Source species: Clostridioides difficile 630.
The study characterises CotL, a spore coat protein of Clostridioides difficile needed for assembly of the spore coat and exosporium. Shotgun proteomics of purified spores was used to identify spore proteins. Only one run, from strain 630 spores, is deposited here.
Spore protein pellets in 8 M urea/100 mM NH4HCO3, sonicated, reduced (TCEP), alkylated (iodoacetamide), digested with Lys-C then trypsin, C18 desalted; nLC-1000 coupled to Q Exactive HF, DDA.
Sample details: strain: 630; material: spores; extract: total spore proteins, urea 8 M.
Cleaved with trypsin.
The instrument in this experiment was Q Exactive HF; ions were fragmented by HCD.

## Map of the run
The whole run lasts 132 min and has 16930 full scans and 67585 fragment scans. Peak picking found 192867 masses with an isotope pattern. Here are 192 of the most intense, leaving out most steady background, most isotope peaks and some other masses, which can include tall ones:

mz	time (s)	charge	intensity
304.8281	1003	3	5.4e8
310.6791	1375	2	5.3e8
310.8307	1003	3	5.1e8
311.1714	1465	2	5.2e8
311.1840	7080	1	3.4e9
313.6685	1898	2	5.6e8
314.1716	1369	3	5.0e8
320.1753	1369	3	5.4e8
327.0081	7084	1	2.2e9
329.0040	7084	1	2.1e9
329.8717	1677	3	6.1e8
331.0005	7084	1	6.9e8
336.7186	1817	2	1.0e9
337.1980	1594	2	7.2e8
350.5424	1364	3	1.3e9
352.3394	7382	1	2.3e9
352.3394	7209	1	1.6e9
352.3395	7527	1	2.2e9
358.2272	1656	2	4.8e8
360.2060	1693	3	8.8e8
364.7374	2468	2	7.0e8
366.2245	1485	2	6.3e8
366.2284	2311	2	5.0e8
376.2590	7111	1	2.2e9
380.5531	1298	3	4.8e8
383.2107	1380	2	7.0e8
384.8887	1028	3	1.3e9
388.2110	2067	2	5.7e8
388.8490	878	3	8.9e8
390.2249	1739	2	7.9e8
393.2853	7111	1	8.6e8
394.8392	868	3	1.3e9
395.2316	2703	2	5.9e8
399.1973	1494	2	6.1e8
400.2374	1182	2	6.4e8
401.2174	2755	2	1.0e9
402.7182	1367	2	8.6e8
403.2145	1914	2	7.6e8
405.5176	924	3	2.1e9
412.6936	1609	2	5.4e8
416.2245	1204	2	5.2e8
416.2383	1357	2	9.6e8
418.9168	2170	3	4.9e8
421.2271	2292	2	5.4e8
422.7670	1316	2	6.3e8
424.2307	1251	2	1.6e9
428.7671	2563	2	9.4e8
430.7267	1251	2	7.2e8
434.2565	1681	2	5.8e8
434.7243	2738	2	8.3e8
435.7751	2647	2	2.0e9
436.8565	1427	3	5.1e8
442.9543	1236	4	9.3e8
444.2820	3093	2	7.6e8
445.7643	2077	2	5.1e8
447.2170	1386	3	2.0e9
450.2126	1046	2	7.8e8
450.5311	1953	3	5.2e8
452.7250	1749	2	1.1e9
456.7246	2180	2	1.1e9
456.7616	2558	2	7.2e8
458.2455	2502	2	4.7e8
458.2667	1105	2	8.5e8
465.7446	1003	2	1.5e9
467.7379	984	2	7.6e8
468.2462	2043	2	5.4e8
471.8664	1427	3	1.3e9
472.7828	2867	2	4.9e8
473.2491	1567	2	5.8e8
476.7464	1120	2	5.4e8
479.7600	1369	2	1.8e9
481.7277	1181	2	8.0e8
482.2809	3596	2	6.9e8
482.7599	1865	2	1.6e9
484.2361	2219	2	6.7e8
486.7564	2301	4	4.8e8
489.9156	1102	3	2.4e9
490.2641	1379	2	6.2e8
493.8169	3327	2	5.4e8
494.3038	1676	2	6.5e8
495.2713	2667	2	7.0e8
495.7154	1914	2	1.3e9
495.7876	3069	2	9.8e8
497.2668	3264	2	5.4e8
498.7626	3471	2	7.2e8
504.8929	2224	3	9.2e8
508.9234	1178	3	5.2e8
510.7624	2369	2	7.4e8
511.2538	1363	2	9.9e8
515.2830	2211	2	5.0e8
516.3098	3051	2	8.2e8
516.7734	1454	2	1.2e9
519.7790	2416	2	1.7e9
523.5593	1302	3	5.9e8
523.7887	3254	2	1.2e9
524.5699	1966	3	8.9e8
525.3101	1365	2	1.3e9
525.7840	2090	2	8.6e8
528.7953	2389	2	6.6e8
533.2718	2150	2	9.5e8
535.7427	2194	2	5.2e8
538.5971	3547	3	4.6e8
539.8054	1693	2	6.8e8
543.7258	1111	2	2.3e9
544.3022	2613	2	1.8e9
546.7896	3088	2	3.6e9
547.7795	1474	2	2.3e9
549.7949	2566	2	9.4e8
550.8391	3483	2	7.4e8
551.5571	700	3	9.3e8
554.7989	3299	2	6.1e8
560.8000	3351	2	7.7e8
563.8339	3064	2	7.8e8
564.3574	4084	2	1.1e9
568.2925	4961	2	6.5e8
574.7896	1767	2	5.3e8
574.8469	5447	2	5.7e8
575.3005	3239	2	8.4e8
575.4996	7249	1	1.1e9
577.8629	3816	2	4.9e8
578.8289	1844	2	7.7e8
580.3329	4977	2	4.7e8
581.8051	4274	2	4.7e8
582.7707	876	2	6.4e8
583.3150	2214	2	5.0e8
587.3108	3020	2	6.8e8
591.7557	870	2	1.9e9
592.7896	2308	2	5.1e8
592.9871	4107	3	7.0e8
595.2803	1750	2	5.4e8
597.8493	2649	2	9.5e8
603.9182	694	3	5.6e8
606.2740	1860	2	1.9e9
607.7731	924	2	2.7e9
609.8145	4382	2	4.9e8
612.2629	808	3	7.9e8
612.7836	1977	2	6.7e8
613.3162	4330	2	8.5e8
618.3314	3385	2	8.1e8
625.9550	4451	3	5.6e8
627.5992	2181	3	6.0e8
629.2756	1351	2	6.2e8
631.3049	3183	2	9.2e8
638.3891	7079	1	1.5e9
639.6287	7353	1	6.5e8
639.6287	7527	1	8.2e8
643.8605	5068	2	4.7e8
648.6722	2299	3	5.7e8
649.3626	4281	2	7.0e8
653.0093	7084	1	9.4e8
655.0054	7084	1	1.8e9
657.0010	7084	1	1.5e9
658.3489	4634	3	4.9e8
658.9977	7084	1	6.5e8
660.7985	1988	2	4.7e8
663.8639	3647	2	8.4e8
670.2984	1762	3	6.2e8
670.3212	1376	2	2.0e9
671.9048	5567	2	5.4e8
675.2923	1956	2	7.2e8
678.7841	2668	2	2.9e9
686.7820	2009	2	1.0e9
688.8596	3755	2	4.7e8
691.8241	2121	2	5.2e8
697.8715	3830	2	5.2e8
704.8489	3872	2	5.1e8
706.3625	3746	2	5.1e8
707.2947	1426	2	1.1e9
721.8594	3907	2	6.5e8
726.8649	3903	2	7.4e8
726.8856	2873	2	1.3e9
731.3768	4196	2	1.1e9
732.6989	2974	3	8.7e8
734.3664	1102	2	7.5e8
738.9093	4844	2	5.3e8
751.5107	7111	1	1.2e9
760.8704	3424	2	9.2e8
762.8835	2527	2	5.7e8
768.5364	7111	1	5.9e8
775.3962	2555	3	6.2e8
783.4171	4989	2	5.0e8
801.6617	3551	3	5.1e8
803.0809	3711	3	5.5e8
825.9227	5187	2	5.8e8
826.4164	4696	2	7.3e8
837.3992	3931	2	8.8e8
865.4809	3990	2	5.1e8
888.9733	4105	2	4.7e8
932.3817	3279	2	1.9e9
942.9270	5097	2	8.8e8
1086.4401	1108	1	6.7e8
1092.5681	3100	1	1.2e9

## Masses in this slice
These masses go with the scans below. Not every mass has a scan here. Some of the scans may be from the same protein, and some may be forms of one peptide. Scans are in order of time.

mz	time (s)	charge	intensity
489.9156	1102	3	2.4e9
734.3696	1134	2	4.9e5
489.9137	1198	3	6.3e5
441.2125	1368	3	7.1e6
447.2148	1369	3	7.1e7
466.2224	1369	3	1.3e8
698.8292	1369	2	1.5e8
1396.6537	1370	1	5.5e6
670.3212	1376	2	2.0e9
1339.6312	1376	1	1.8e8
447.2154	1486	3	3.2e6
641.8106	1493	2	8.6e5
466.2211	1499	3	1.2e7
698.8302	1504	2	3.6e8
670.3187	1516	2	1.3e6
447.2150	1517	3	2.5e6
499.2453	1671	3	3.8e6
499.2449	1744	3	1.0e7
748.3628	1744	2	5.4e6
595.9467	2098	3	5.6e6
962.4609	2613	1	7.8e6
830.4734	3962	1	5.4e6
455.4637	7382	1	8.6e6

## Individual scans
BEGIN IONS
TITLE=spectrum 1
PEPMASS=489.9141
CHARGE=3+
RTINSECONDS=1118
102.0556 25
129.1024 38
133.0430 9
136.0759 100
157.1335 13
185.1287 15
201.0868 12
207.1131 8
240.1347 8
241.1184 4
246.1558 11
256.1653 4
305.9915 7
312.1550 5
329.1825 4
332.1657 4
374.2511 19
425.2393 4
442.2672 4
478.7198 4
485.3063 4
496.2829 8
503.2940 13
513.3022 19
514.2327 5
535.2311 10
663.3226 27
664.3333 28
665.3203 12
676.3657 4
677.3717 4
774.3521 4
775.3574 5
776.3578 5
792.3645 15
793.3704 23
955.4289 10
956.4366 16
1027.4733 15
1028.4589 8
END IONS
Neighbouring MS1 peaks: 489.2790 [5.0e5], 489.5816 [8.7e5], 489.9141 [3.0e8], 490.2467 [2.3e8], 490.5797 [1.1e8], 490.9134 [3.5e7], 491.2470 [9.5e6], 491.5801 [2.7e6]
Peak assignments:
102.0556 imm(E)
129.1024 y1-H2O
133.0430 imm(C(cam))
136.0759 imm(Y)
157.1335 AL-CO internal
185.1287 AL internal
201.0868 EA internal
240.1347 b2-H2O
241.1184 b2-NH3
256.1653 ALA internal
312.1550 b3-NH3
329.1825 b3
332.1657 y5++
374.2511 y3
425.2393 b4-NH3
442.2672 b4
485.3063 a5
503.2940 y4
513.3022 b5
663.3226 y5
676.3657 b6
774.3521 y6-H2O
792.3645 y6
955.4289 y7
Match: KEALAYEC[Carbamidomethyl]EARK, probability 99%

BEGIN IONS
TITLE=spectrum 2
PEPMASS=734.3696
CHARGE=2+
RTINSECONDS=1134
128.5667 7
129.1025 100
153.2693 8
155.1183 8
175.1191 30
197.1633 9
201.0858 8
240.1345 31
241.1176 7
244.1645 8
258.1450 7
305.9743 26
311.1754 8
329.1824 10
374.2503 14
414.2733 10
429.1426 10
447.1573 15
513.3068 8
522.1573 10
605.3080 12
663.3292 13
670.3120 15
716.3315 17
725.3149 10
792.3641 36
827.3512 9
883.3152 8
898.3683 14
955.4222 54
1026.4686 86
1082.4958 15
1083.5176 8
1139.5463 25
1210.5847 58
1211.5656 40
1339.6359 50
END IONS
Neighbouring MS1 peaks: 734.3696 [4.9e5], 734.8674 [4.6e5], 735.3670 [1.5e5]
Same neutral mass as scan 1, at another charge and at about the same time. Recurring here: that scan's b3, b5, y3, y5, y6 and y7.
Peak assignments:
129.1025 y1-H2O
201.0858 EA internal
240.1345 b2-H2O
241.1176 b2-NH3
258.1450 b2
311.1754 b3-H2O
329.1824 b3
374.2503 y3
513.3068 b5
663.3292 y5
670.3120 y11++
792.3641 y6
955.4222 y7
1026.4686 y8
1139.5463 y9
1210.5847 y10
1339.6359 y11
Match: KEALAYEC[Carbamidomethyl]EARK, probability 99%

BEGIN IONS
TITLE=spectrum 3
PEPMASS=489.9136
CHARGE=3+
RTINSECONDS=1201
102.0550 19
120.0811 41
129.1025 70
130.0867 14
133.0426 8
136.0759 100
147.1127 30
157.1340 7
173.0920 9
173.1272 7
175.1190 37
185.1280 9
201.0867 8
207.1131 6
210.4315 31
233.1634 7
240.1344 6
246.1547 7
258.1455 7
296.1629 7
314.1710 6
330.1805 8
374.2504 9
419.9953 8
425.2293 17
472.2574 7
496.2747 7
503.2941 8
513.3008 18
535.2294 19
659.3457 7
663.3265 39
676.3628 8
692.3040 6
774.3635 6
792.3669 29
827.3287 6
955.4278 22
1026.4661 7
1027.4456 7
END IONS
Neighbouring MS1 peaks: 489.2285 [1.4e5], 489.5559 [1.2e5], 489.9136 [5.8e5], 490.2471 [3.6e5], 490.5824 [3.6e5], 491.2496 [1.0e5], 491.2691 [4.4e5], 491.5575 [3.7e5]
The same precursor as scan 1. Shared peaks include that scan's b5, b6, y3, y4, y5, y6 and y7.
Peak assignments:
102.0550 imm(E)
129.1025 y1-H2O
130.0867 y1-NH3
133.0426 imm(C(cam))
136.0759 imm(Y)
147.1127 y1
157.1340 AL-CO internal
173.0920 EA-CO internal
185.1280 AL internal
201.0867 EA internal
240.1344 b2-H2O
258.1455 b2
296.1629 EAL-H2O internal
314.1710 EAL internal
374.2504 y3
496.2747 b5-NH3
503.2941 y4
513.3008 b5
659.3457 b6-NH3
663.3265 y5
676.3628 b6
774.3635 y6-H2O
792.3669 y6
955.4278 y7
1026.4661 y8
Match: KEALAYEC[Carbamidomethyl]EARK, probability 99%

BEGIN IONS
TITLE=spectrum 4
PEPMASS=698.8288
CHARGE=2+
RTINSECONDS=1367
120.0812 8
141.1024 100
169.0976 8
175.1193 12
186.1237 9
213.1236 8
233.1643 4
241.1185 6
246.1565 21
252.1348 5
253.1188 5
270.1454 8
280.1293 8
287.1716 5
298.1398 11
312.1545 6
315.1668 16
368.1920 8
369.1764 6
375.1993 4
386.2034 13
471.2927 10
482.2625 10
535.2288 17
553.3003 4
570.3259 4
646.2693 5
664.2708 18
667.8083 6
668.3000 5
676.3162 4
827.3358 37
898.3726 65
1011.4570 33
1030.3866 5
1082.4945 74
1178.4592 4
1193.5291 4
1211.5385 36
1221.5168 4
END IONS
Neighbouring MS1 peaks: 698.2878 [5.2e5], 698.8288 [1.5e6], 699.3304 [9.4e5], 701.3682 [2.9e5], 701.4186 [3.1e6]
Peak assignments:
175.1193 y1
186.1237 b1
246.1565 y2
287.1716 a2
298.1398 b2-NH3
315.1668 b2
368.1920 b3-H2O
369.1764 b3-NH3
375.1993 y3
386.2034 b3
482.2625 b4-NH3
535.2288 y4
553.3003 b5-NH3
570.3259 b5
664.2708 y5
827.3358 y6
898.3726 y7
1011.4570 y8
1082.4945 y9
1193.5291 y10-H2O
1211.5385 y10
Match: [Carbamidomethyl]-KEALAYEC[Carbamidomethyl]EAR, probability 85%

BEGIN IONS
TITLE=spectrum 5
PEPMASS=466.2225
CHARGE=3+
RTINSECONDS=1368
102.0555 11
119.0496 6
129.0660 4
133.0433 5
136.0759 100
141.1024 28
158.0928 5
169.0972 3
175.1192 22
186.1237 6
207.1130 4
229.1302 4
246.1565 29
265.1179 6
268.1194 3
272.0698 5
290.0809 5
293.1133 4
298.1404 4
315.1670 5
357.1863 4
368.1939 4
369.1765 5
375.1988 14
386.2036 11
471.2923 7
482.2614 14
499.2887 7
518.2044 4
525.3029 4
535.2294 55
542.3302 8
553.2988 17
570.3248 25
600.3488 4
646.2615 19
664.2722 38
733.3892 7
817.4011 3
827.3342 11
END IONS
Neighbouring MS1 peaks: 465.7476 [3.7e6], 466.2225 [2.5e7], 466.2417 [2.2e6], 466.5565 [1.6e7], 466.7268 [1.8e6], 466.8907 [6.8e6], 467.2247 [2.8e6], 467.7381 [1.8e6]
Same neutral mass as scan 4, at another charge and at about the same time. Shared peaks include scan 4's b3, b5, y1, y2, y3, y4, y5 and y6.
Peak assignments:
102.0555 imm(E)
133.0433 imm(C(cam))
136.0759 imm(Y)
158.0928 y1-NH3
175.1192 y1
186.1237 b1
229.1302 y2-NH3
246.1565 y2
265.1179 YE-CO internal
268.1194 y4++
272.0698 EC[Carbamidomethyl]-H2O internal
290.0809 EC[Carbamidomethyl] internal
293.1133 YE internal
298.1404 b2-NH3
315.1670 b2
357.1863 y3-H2O
368.1939 b3-H2O
369.1765 b3-NH3
375.1988 y3
386.2036 b3
471.2923 a4
482.2614 b4-NH3
499.2887 b4
518.2044 y4-NH3
535.2294 y4
542.3302 a5
553.2988 b5-NH3
570.3248 b5
646.2615 y5-H2O
664.2722 y5
733.3892 b6
827.3342 y6
Match: [Carbamidomethyl]-KEALAYEC[Carbamidomethyl]EAR, probability 85%

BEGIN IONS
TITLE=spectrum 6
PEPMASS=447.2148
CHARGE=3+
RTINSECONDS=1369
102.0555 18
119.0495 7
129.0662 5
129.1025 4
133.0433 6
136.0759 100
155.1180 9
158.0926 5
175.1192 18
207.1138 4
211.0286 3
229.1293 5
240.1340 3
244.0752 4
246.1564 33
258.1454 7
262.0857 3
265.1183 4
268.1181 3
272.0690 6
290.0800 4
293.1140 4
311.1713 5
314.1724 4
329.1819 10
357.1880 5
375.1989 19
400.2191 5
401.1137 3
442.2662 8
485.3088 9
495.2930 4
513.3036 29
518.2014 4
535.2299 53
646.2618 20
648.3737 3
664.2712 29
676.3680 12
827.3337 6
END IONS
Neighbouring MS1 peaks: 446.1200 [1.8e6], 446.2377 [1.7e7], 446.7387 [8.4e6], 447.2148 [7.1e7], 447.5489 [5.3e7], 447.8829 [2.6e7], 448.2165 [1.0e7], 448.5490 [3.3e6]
Compared with scan 4, the neutral mass is about 57.02 Da lighter. Shared peaks include that scan's y1, y2, y3, y4, y5 and y6. Shifted by that mass: that scan's b2 to 258.1454, b3 to 329.1819, b5 to 513.3036.
Peak assignments:
102.0555 imm(E)
133.0433 imm(C(cam))
136.0759 imm(Y)
158.0926 y1-NH3
175.1192 y1
229.1293 y2-NH3
240.1340 b2-H2O
246.1564 y2
258.1454 b2
262.0857 EC[Carbamidomethyl]-CO internal
265.1183 YE-CO internal
268.1181 y4++
272.0690 EC[Carbamidomethyl]-H2O internal
290.0800 EC[Carbamidomethyl] internal
293.1140 YE internal
311.1713 b3-H2O
314.1724 EAL internal
329.1819 b3
357.1880 y3-H2O
375.1989 y3
442.2662 b4
485.3088 a5
495.2930 b5-H2O
513.3036 b5
518.2014 y4-NH3
535.2299 y4
646.2618 y5-H2O
648.3737 a6
664.2712 y5
676.3680 b6
827.3337 y6
Match: KEALAYEC[Carbamidomethyl]EAR, probability 99%

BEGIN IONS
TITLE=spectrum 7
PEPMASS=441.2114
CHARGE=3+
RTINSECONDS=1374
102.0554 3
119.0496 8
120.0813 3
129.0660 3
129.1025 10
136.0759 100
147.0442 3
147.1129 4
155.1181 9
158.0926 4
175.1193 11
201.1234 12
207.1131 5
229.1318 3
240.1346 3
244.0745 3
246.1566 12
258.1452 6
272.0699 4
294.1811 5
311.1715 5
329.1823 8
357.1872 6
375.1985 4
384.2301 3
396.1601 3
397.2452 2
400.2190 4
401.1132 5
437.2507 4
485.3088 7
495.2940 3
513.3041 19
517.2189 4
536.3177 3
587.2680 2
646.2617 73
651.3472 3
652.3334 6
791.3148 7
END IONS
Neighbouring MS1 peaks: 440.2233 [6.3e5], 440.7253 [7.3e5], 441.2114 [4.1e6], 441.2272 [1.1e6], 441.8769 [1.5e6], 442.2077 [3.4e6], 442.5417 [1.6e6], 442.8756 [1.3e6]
Against scan 6, this peptide measures about 18.01 Da lighter. The peaks in common include that scan's b2, b3, b5, y1 and y2. Shifted by that mass: scan 6's y3 to 357.1872, y4 to 517.2189, y5 to 646.2617.
Peak assignments:
102.0554 imm(E)
136.0759 imm(Y)
158.0926 y1-NH3
175.1193 y1
229.1318 y2-NH3
240.1346 b2-H2O
244.0745 C[Carbamidomethyl]E[Dehydrated]-CO internal
246.1566 y2
258.1452 b2
272.0699 C[Carbamidomethyl]E[Dehydrated] internal
311.1715 b3-H2O
329.1823 b3
357.1872 y3
396.1601 y6-H2O++
401.1132 EC[Carbamidomethyl]E[Dehydrated] internal
485.3088 a5
495.2940 b5-H2O
513.3041 b5
517.2189 y4
646.2617 y5
791.3148 y6-H2O
Match: KEALAYEC[Carbamidomethyl]E[Dehydrated]AR, probability 65%; alternatively KEALAYE[Dehydrated]C[Carbamidomethyl]EAR, probability 25%
The site of the modification is ambiguous.

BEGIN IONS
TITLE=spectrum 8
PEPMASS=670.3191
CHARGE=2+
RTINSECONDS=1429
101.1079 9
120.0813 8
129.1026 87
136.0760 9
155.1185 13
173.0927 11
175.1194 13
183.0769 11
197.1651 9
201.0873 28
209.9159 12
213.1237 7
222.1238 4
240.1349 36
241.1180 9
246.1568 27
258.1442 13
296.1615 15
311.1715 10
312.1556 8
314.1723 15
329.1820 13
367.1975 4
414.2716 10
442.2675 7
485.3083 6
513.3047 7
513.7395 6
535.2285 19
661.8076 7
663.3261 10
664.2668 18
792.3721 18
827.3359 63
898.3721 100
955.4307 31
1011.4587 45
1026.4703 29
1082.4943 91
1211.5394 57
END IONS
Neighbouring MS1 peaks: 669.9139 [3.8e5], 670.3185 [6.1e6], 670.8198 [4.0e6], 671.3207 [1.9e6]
Same neutral mass as scan 6, at another charge. The peaks in common include scan 6's b3, b4, b5, y1, y2, y4, y5 and y6.
Peak assignments:
101.1079 a1
136.0760 imm(Y)
173.0927 EA-CO internal
175.1194 y1
183.0769 EA-H2O internal
201.0873 EA internal
240.1349 b2-H2O
241.1180 b2-NH3
246.1568 y2
258.1442 b2
296.1615 EAL-H2O internal
311.1715 b3-H2O
312.1556 b3-NH3
314.1723 EAL internal
329.1820 b3
414.2716 a4
442.2675 b4
485.3083 a5
513.3047 b5
535.2285 y4
661.8076 p-NH3++
664.2668 y5
827.3359 y6
898.3721 y7
1011.4587 y8
1082.4943 y9
1211.5394 y10
Match: KEALAYEC[Carbamidomethyl]EAR, probability 99%

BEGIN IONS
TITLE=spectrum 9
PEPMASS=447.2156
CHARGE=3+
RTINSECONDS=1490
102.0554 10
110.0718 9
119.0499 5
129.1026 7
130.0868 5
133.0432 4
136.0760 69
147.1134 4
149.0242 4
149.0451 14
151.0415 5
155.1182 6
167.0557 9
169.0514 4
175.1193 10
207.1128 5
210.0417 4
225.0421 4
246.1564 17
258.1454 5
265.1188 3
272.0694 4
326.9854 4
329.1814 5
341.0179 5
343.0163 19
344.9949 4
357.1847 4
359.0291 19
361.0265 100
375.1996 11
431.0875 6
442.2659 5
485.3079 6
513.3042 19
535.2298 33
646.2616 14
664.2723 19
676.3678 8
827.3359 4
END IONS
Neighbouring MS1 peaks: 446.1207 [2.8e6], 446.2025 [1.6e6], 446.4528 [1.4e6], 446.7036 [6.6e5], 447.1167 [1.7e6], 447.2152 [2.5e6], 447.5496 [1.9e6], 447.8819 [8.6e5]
Same neutral mass as scan 8, at another charge. Shared peaks include scan 8's b3, b4, b5, y1, y2, y4, y5 and y6.
Peak assignments:
102.0554 imm(E)
133.0432 imm(C(cam))
136.0760 imm(Y)
175.1193 y1
246.1564 y2
258.1454 b2
329.1814 b3
357.1847 y3-H2O
375.1996 y3
442.2659 b4
485.3079 a5
513.3042 b5
535.2298 y4
646.2616 y5-H2O
664.2723 y5
676.3678 b6
827.3359 y6
Match: KEALAYEC[Carbamidomethyl]EAR, probability 99%

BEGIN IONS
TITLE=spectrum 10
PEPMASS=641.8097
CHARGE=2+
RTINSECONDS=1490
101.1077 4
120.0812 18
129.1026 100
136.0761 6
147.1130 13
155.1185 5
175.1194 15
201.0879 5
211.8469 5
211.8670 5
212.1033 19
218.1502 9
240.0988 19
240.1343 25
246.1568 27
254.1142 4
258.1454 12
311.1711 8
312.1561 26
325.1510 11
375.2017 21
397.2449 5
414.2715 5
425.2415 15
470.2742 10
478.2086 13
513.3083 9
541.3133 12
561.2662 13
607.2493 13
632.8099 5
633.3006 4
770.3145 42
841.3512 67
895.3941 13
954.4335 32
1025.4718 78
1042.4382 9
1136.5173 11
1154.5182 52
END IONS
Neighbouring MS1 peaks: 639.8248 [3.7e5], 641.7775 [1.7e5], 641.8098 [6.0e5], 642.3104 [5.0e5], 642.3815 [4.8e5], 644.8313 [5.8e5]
Relative to scan 6, this peptide measures about 57.02 Da lighter. Shared peaks include scan 6's b2, b5, y1, y2 and y3. Shifted by that mass: that scan's y4 to 478.2086, y5 to 607.2493, y6 to 770.3145.
Peak assignments:
101.1077 a1
136.0761 imm(Y)
175.1194 y1
201.0879 EA internal
240.1343 b2-H2O
246.1568 y2
258.1454 b2
311.1711 b3-H2O
312.1561 b3-NH3
375.2017 y3
425.2415 b4-NH3
478.2086 y4
513.3083 b5
607.2493 y5
632.8099 p-H2O++
633.3006 p-NH3++
770.3145 y6
841.3512 y7
954.4335 y8
1025.4718 y9
1154.5182 y10
Match: KEALAYECEAR, probability 99%

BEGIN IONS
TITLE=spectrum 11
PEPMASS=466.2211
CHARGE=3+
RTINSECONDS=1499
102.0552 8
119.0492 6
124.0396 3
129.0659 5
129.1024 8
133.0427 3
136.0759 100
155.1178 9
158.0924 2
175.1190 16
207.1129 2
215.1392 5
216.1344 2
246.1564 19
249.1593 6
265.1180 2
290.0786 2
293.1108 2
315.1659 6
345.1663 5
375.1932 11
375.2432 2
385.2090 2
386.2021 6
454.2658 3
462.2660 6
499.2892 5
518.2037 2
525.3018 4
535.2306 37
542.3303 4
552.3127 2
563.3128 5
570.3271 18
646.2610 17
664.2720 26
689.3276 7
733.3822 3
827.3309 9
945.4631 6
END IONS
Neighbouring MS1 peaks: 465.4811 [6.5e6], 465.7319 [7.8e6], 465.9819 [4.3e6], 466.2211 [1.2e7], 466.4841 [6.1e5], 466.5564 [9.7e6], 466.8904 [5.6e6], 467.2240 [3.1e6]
Peak assignments:
102.0552 imm(E)
133.0427 imm(C(cam))
136.0759 imm(Y)
158.0924 y1-NH3
175.1190 y1
246.1564 y2
265.1180 YE-CO internal
290.0786 EC[Carbamidomethyl] internal
293.1108 YE internal
315.1659 b2
375.1932 y3
385.2090 EALA internal
386.2021 b3
499.2892 b4
518.2037 y4-NH3
535.2306 y4
542.3303 a5
552.3127 b5-H2O
570.3271 b5
646.2610 y5-H2O
664.2720 y5
733.3822 b6
827.3309 y6
Match: [Carbamidomethyl]-KEALAYEC[Carbamidomethyl]EAR, probability 35%; alternatively KE[Carbamidomethyl]ALAYEC[Carbamidomethyl]EAR, probability 30%; alternatively K[Carbamidomethyl]EALAYEC[Carbamidomethyl]EAR, probability 5%
The site of the modification is ambiguous.

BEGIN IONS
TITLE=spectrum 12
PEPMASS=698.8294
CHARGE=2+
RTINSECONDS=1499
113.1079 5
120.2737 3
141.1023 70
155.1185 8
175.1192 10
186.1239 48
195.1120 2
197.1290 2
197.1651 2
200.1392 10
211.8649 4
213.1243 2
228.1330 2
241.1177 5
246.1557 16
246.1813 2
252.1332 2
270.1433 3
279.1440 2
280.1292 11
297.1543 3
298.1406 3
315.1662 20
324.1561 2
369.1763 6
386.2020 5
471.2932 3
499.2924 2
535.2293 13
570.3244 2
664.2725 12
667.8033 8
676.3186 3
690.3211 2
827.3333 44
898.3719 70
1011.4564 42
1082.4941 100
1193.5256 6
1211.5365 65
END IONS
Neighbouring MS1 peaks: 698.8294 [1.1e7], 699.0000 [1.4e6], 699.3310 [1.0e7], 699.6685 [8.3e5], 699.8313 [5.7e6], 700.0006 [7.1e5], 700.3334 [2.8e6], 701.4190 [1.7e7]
Peak assignments:
175.1192 y1
186.1239 b1
246.1557 y2
297.1543 b2-H2O
298.1406 b2-NH3
315.1662 b2
369.1763 b3-NH3
386.2020 b3
471.2932 a4
499.2924 b4
535.2293 y4
570.3244 b5
664.2725 y5
690.3211 p-NH3++
827.3333 y6
898.3719 y7
1011.4564 y8
1082.4941 y9
1193.5256 y10-H2O
1211.5365 y10
Match: [Carbamidomethyl]-KEALAYEC[Carbamidomethyl]EAR, probability 50%; alternatively K[Carbamidomethyl]EALAYEC[Carbamidomethyl]EAR, probability 40%
The site of the modification is ambiguous.

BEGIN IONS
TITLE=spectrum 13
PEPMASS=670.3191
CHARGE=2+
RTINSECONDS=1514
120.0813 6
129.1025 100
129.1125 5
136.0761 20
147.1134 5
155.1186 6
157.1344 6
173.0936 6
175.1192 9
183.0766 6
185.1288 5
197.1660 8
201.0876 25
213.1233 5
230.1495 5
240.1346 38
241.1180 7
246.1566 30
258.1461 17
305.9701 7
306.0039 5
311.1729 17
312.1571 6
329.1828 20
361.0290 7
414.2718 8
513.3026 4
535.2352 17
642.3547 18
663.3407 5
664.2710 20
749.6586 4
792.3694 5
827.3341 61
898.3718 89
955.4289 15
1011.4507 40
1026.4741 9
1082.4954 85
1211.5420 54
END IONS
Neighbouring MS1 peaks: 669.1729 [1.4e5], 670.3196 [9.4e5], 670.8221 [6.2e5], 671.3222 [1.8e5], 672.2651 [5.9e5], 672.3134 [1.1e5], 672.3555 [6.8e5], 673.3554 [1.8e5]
Same precursor as scan 8. The peaks in common include scan 8's y2, y4, y5, y6, y7, y8, y9 and y10.
Peak assignments:
129.1125 imm(R)
136.0761 imm(Y)
157.1344 AL-CO internal
173.0936 EA-CO internal
175.1192 y1
183.0766 EA-H2O internal
185.1288 AL internal
201.0876 EA internal
230.1495 a2
240.1346 b2-H2O
241.1180 b2-NH3
246.1566 y2
258.1461 b2
311.1729 b3-H2O
312.1571 b3-NH3
329.1828 b3
513.3026 b5
535.2352 y4
664.2710 y5
827.3341 y6
898.3718 y7
1011.4507 y8
1082.4954 y9
1211.5420 y10
Match: KEALAYEC[Carbamidomethyl]EAR, probability 99%

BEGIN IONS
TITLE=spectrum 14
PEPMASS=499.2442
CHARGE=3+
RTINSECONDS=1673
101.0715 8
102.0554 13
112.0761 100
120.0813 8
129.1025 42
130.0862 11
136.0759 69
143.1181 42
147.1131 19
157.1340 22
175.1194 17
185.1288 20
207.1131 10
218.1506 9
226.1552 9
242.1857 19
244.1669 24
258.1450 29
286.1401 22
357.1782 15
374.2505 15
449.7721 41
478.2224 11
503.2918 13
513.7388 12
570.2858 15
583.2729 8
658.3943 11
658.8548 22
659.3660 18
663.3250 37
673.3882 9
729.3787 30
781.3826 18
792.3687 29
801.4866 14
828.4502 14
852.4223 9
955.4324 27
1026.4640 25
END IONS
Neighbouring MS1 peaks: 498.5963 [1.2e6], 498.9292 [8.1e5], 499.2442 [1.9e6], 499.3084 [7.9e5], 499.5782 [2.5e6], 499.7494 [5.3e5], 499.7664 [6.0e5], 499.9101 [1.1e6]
Relative to scan 2, this peptide measures about 27.99 Da heavier. The peaks in common include scan 2's y3, y5, y6, y7 and y8. Moved by the same mass: that scan's b3 to 357.1782.
Peak assignments:
102.0554 imm(E)
129.1025 a1
130.0862 y1-NH3
136.0759 imm(Y)
147.1131 y1
157.1340 AL-CO internal
185.1288 AL internal
258.1450 a2
286.1401 b2
357.1782 b3
374.2505 y3
478.2224 y7++
503.2918 y4
513.7388 y8++
570.2858 y9++
663.3250 y5
792.3687 y6
955.4324 y7
1026.4640 y8
Match: [Formyl]-KEALAYEC[Carbamidomethyl]EARK, probability 65%; alternatively K[Formyl]EALAYEC[Carbamidomethyl]EARK, probability 15%
The site of the modification is ambiguous.

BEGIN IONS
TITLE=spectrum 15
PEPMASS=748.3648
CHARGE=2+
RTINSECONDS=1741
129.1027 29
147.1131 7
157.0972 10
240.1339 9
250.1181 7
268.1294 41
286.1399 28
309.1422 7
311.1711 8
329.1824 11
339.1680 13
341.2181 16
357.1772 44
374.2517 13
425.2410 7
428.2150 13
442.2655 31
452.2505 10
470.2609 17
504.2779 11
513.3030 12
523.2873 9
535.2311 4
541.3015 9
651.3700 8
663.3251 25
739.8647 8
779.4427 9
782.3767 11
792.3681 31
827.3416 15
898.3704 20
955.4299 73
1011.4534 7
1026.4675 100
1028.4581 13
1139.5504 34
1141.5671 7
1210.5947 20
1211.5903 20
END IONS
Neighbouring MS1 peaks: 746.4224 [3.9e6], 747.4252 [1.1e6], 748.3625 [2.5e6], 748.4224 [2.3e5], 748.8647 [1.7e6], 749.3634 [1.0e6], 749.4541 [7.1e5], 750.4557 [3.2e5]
Against scan 2, this peptide measures about 27.99 Da heavier. Shared peaks include scan 2's y3, y5, y6, y7, y8, y9 and y10. Shifted by that mass: scan 2's b2 to 286.1399, b3 to 357.1772, b5 to 541.3015.
Peak assignments:
129.1027 a1
147.1131 y1
157.0972 b1
268.1294 b2-H2O
286.1399 b2
329.1824 a3
339.1680 b3-H2O
357.1772 b3
374.2517 y3
442.2655 a4
452.2505 b4-H2O
470.2609 b4
513.3030 a5
523.2873 b5-H2O
541.3015 b5
663.3251 y5
792.3681 y6
955.4299 y7
1026.4675 y8
1139.5504 y9
1210.5947 y10
1211.5903 y10 isotope
Match: [Formyl]-KEALAYEC[Carbamidomethyl]EARK, probability 90%

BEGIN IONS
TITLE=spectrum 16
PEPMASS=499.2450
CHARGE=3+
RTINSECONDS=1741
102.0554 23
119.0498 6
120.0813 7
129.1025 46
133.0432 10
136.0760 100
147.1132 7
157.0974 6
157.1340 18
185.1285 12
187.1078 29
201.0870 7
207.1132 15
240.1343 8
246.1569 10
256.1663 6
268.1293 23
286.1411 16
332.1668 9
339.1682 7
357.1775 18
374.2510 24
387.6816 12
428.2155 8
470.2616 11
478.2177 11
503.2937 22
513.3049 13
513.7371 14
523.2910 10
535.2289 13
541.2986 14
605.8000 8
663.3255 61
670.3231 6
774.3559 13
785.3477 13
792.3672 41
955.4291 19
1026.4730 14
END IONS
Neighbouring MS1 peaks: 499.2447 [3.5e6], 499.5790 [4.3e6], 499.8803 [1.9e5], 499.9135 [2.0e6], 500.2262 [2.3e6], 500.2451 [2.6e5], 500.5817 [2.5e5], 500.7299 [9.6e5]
The same neutral mass as scan 15, in a different charge state and at about the same time. The peaks in common include scan 15's b4, b5, y1, y3, y5, y6, y7 and y8.
Peak assignments:
102.0554 imm(E)
129.1025 a1
133.0432 imm(C(cam))
136.0760 imm(Y)
147.1132 y1
157.0974 b1
157.1340 AL-CO internal
185.1285 AL internal
201.0870 EA internal
256.1663 ALA internal
268.1293 b2-H2O
286.1411 b2
332.1668 y5++
339.1682 b3-H2O
357.1775 b3
374.2510 y3
387.6816 y6-H2O++
470.2616 b4
478.2177 y7++
503.2937 y4
513.3049 a5
513.7371 y8++
523.2910 b5-H2O
541.2986 b5
605.8000 y10++
663.3255 y5
670.3231 y11++
774.3559 y6-H2O
792.3672 y6
955.4291 y7
1026.4730 y8
Match: [Formyl]-KEALAYEC[Carbamidomethyl]EARK, probability 90%

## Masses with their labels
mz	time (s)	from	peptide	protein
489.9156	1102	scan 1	KEALAYEC[Carbamidomethyl]EARK	Uncharacterized protein (Q186D6)
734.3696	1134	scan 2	KEALAYEC[Carbamidomethyl]EARK	Uncharacterized protein (Q186D6)
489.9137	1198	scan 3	KEALAYEC[Carbamidomethyl]EARK	Uncharacterized protein (Q186D6)
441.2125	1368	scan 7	KEALAYEC[Carbamidomethyl]E[Dehydrated]AR (site uncertain)	Uncharacterized protein (Q186D6)
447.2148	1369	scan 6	KEALAYEC[Carbamidomethyl]EAR	Uncharacterized protein (Q186D6)
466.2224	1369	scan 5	[Carbamidomethyl]-KEALAYEC[Carbamidomethyl]EAR	Uncharacterized protein (Q186D6)
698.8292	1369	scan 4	[Carbamidomethyl]-KEALAYEC[Carbamidomethyl]EAR	Uncharacterized protein (Q186D6)
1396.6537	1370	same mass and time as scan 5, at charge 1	[Carbamidomethyl]-KEALAYEC[Carbamidomethyl]EAR	Uncharacterized protein (Q186D6)
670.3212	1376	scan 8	KEALAYEC[Carbamidomethyl]EAR	Uncharacterized protein (Q186D6)
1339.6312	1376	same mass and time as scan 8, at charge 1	KEALAYEC[Carbamidomethyl]EAR	Uncharacterized protein (Q186D6)
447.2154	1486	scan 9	KEALAYEC[Carbamidomethyl]EAR	Uncharacterized protein (Q186D6)
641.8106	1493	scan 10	KEALAYECEAR	Uncharacterized protein (Q186D6)
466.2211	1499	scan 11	[Carbamidomethyl]-KEALAYEC[Carbamidomethyl]EAR (only a guess)	Uncharacterized protein (Q186D6), if the peptide is right
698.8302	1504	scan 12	[Carbamidomethyl]-KEALAYEC[Carbamidomethyl]EAR (site uncertain)	Uncharacterized protein (Q186D6)
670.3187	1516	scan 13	KEALAYEC[Carbamidomethyl]EAR	Uncharacterized protein (Q186D6)
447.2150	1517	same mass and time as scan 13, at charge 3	KEALAYEC[Carbamidomethyl]EAR	Uncharacterized protein (Q186D6)
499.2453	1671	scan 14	[Formyl]-KEALAYEC[Carbamidomethyl]EARK (uncertain)	Uncharacterized protein (Q186D6), if the peptide is right
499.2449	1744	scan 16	[Formyl]-KEALAYEC[Carbamidomethyl]EARK	Uncharacterized protein (Q186D6)
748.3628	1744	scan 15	[Formyl]-KEALAYEC[Carbamidomethyl]EARK	Uncharacterized protein (Q186D6)
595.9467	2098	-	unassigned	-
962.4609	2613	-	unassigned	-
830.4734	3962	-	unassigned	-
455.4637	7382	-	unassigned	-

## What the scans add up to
- Scans 1, 2, 3, 4, 5, 6, 7, 8, 9, 10, 12, 13, 15 and 16: 2 peptides of Uncharacterized protein (CD630_15810, Q186D6). These scans cover residues 84-95 of its 160 residues. Scans 11 and 14 may belong here too.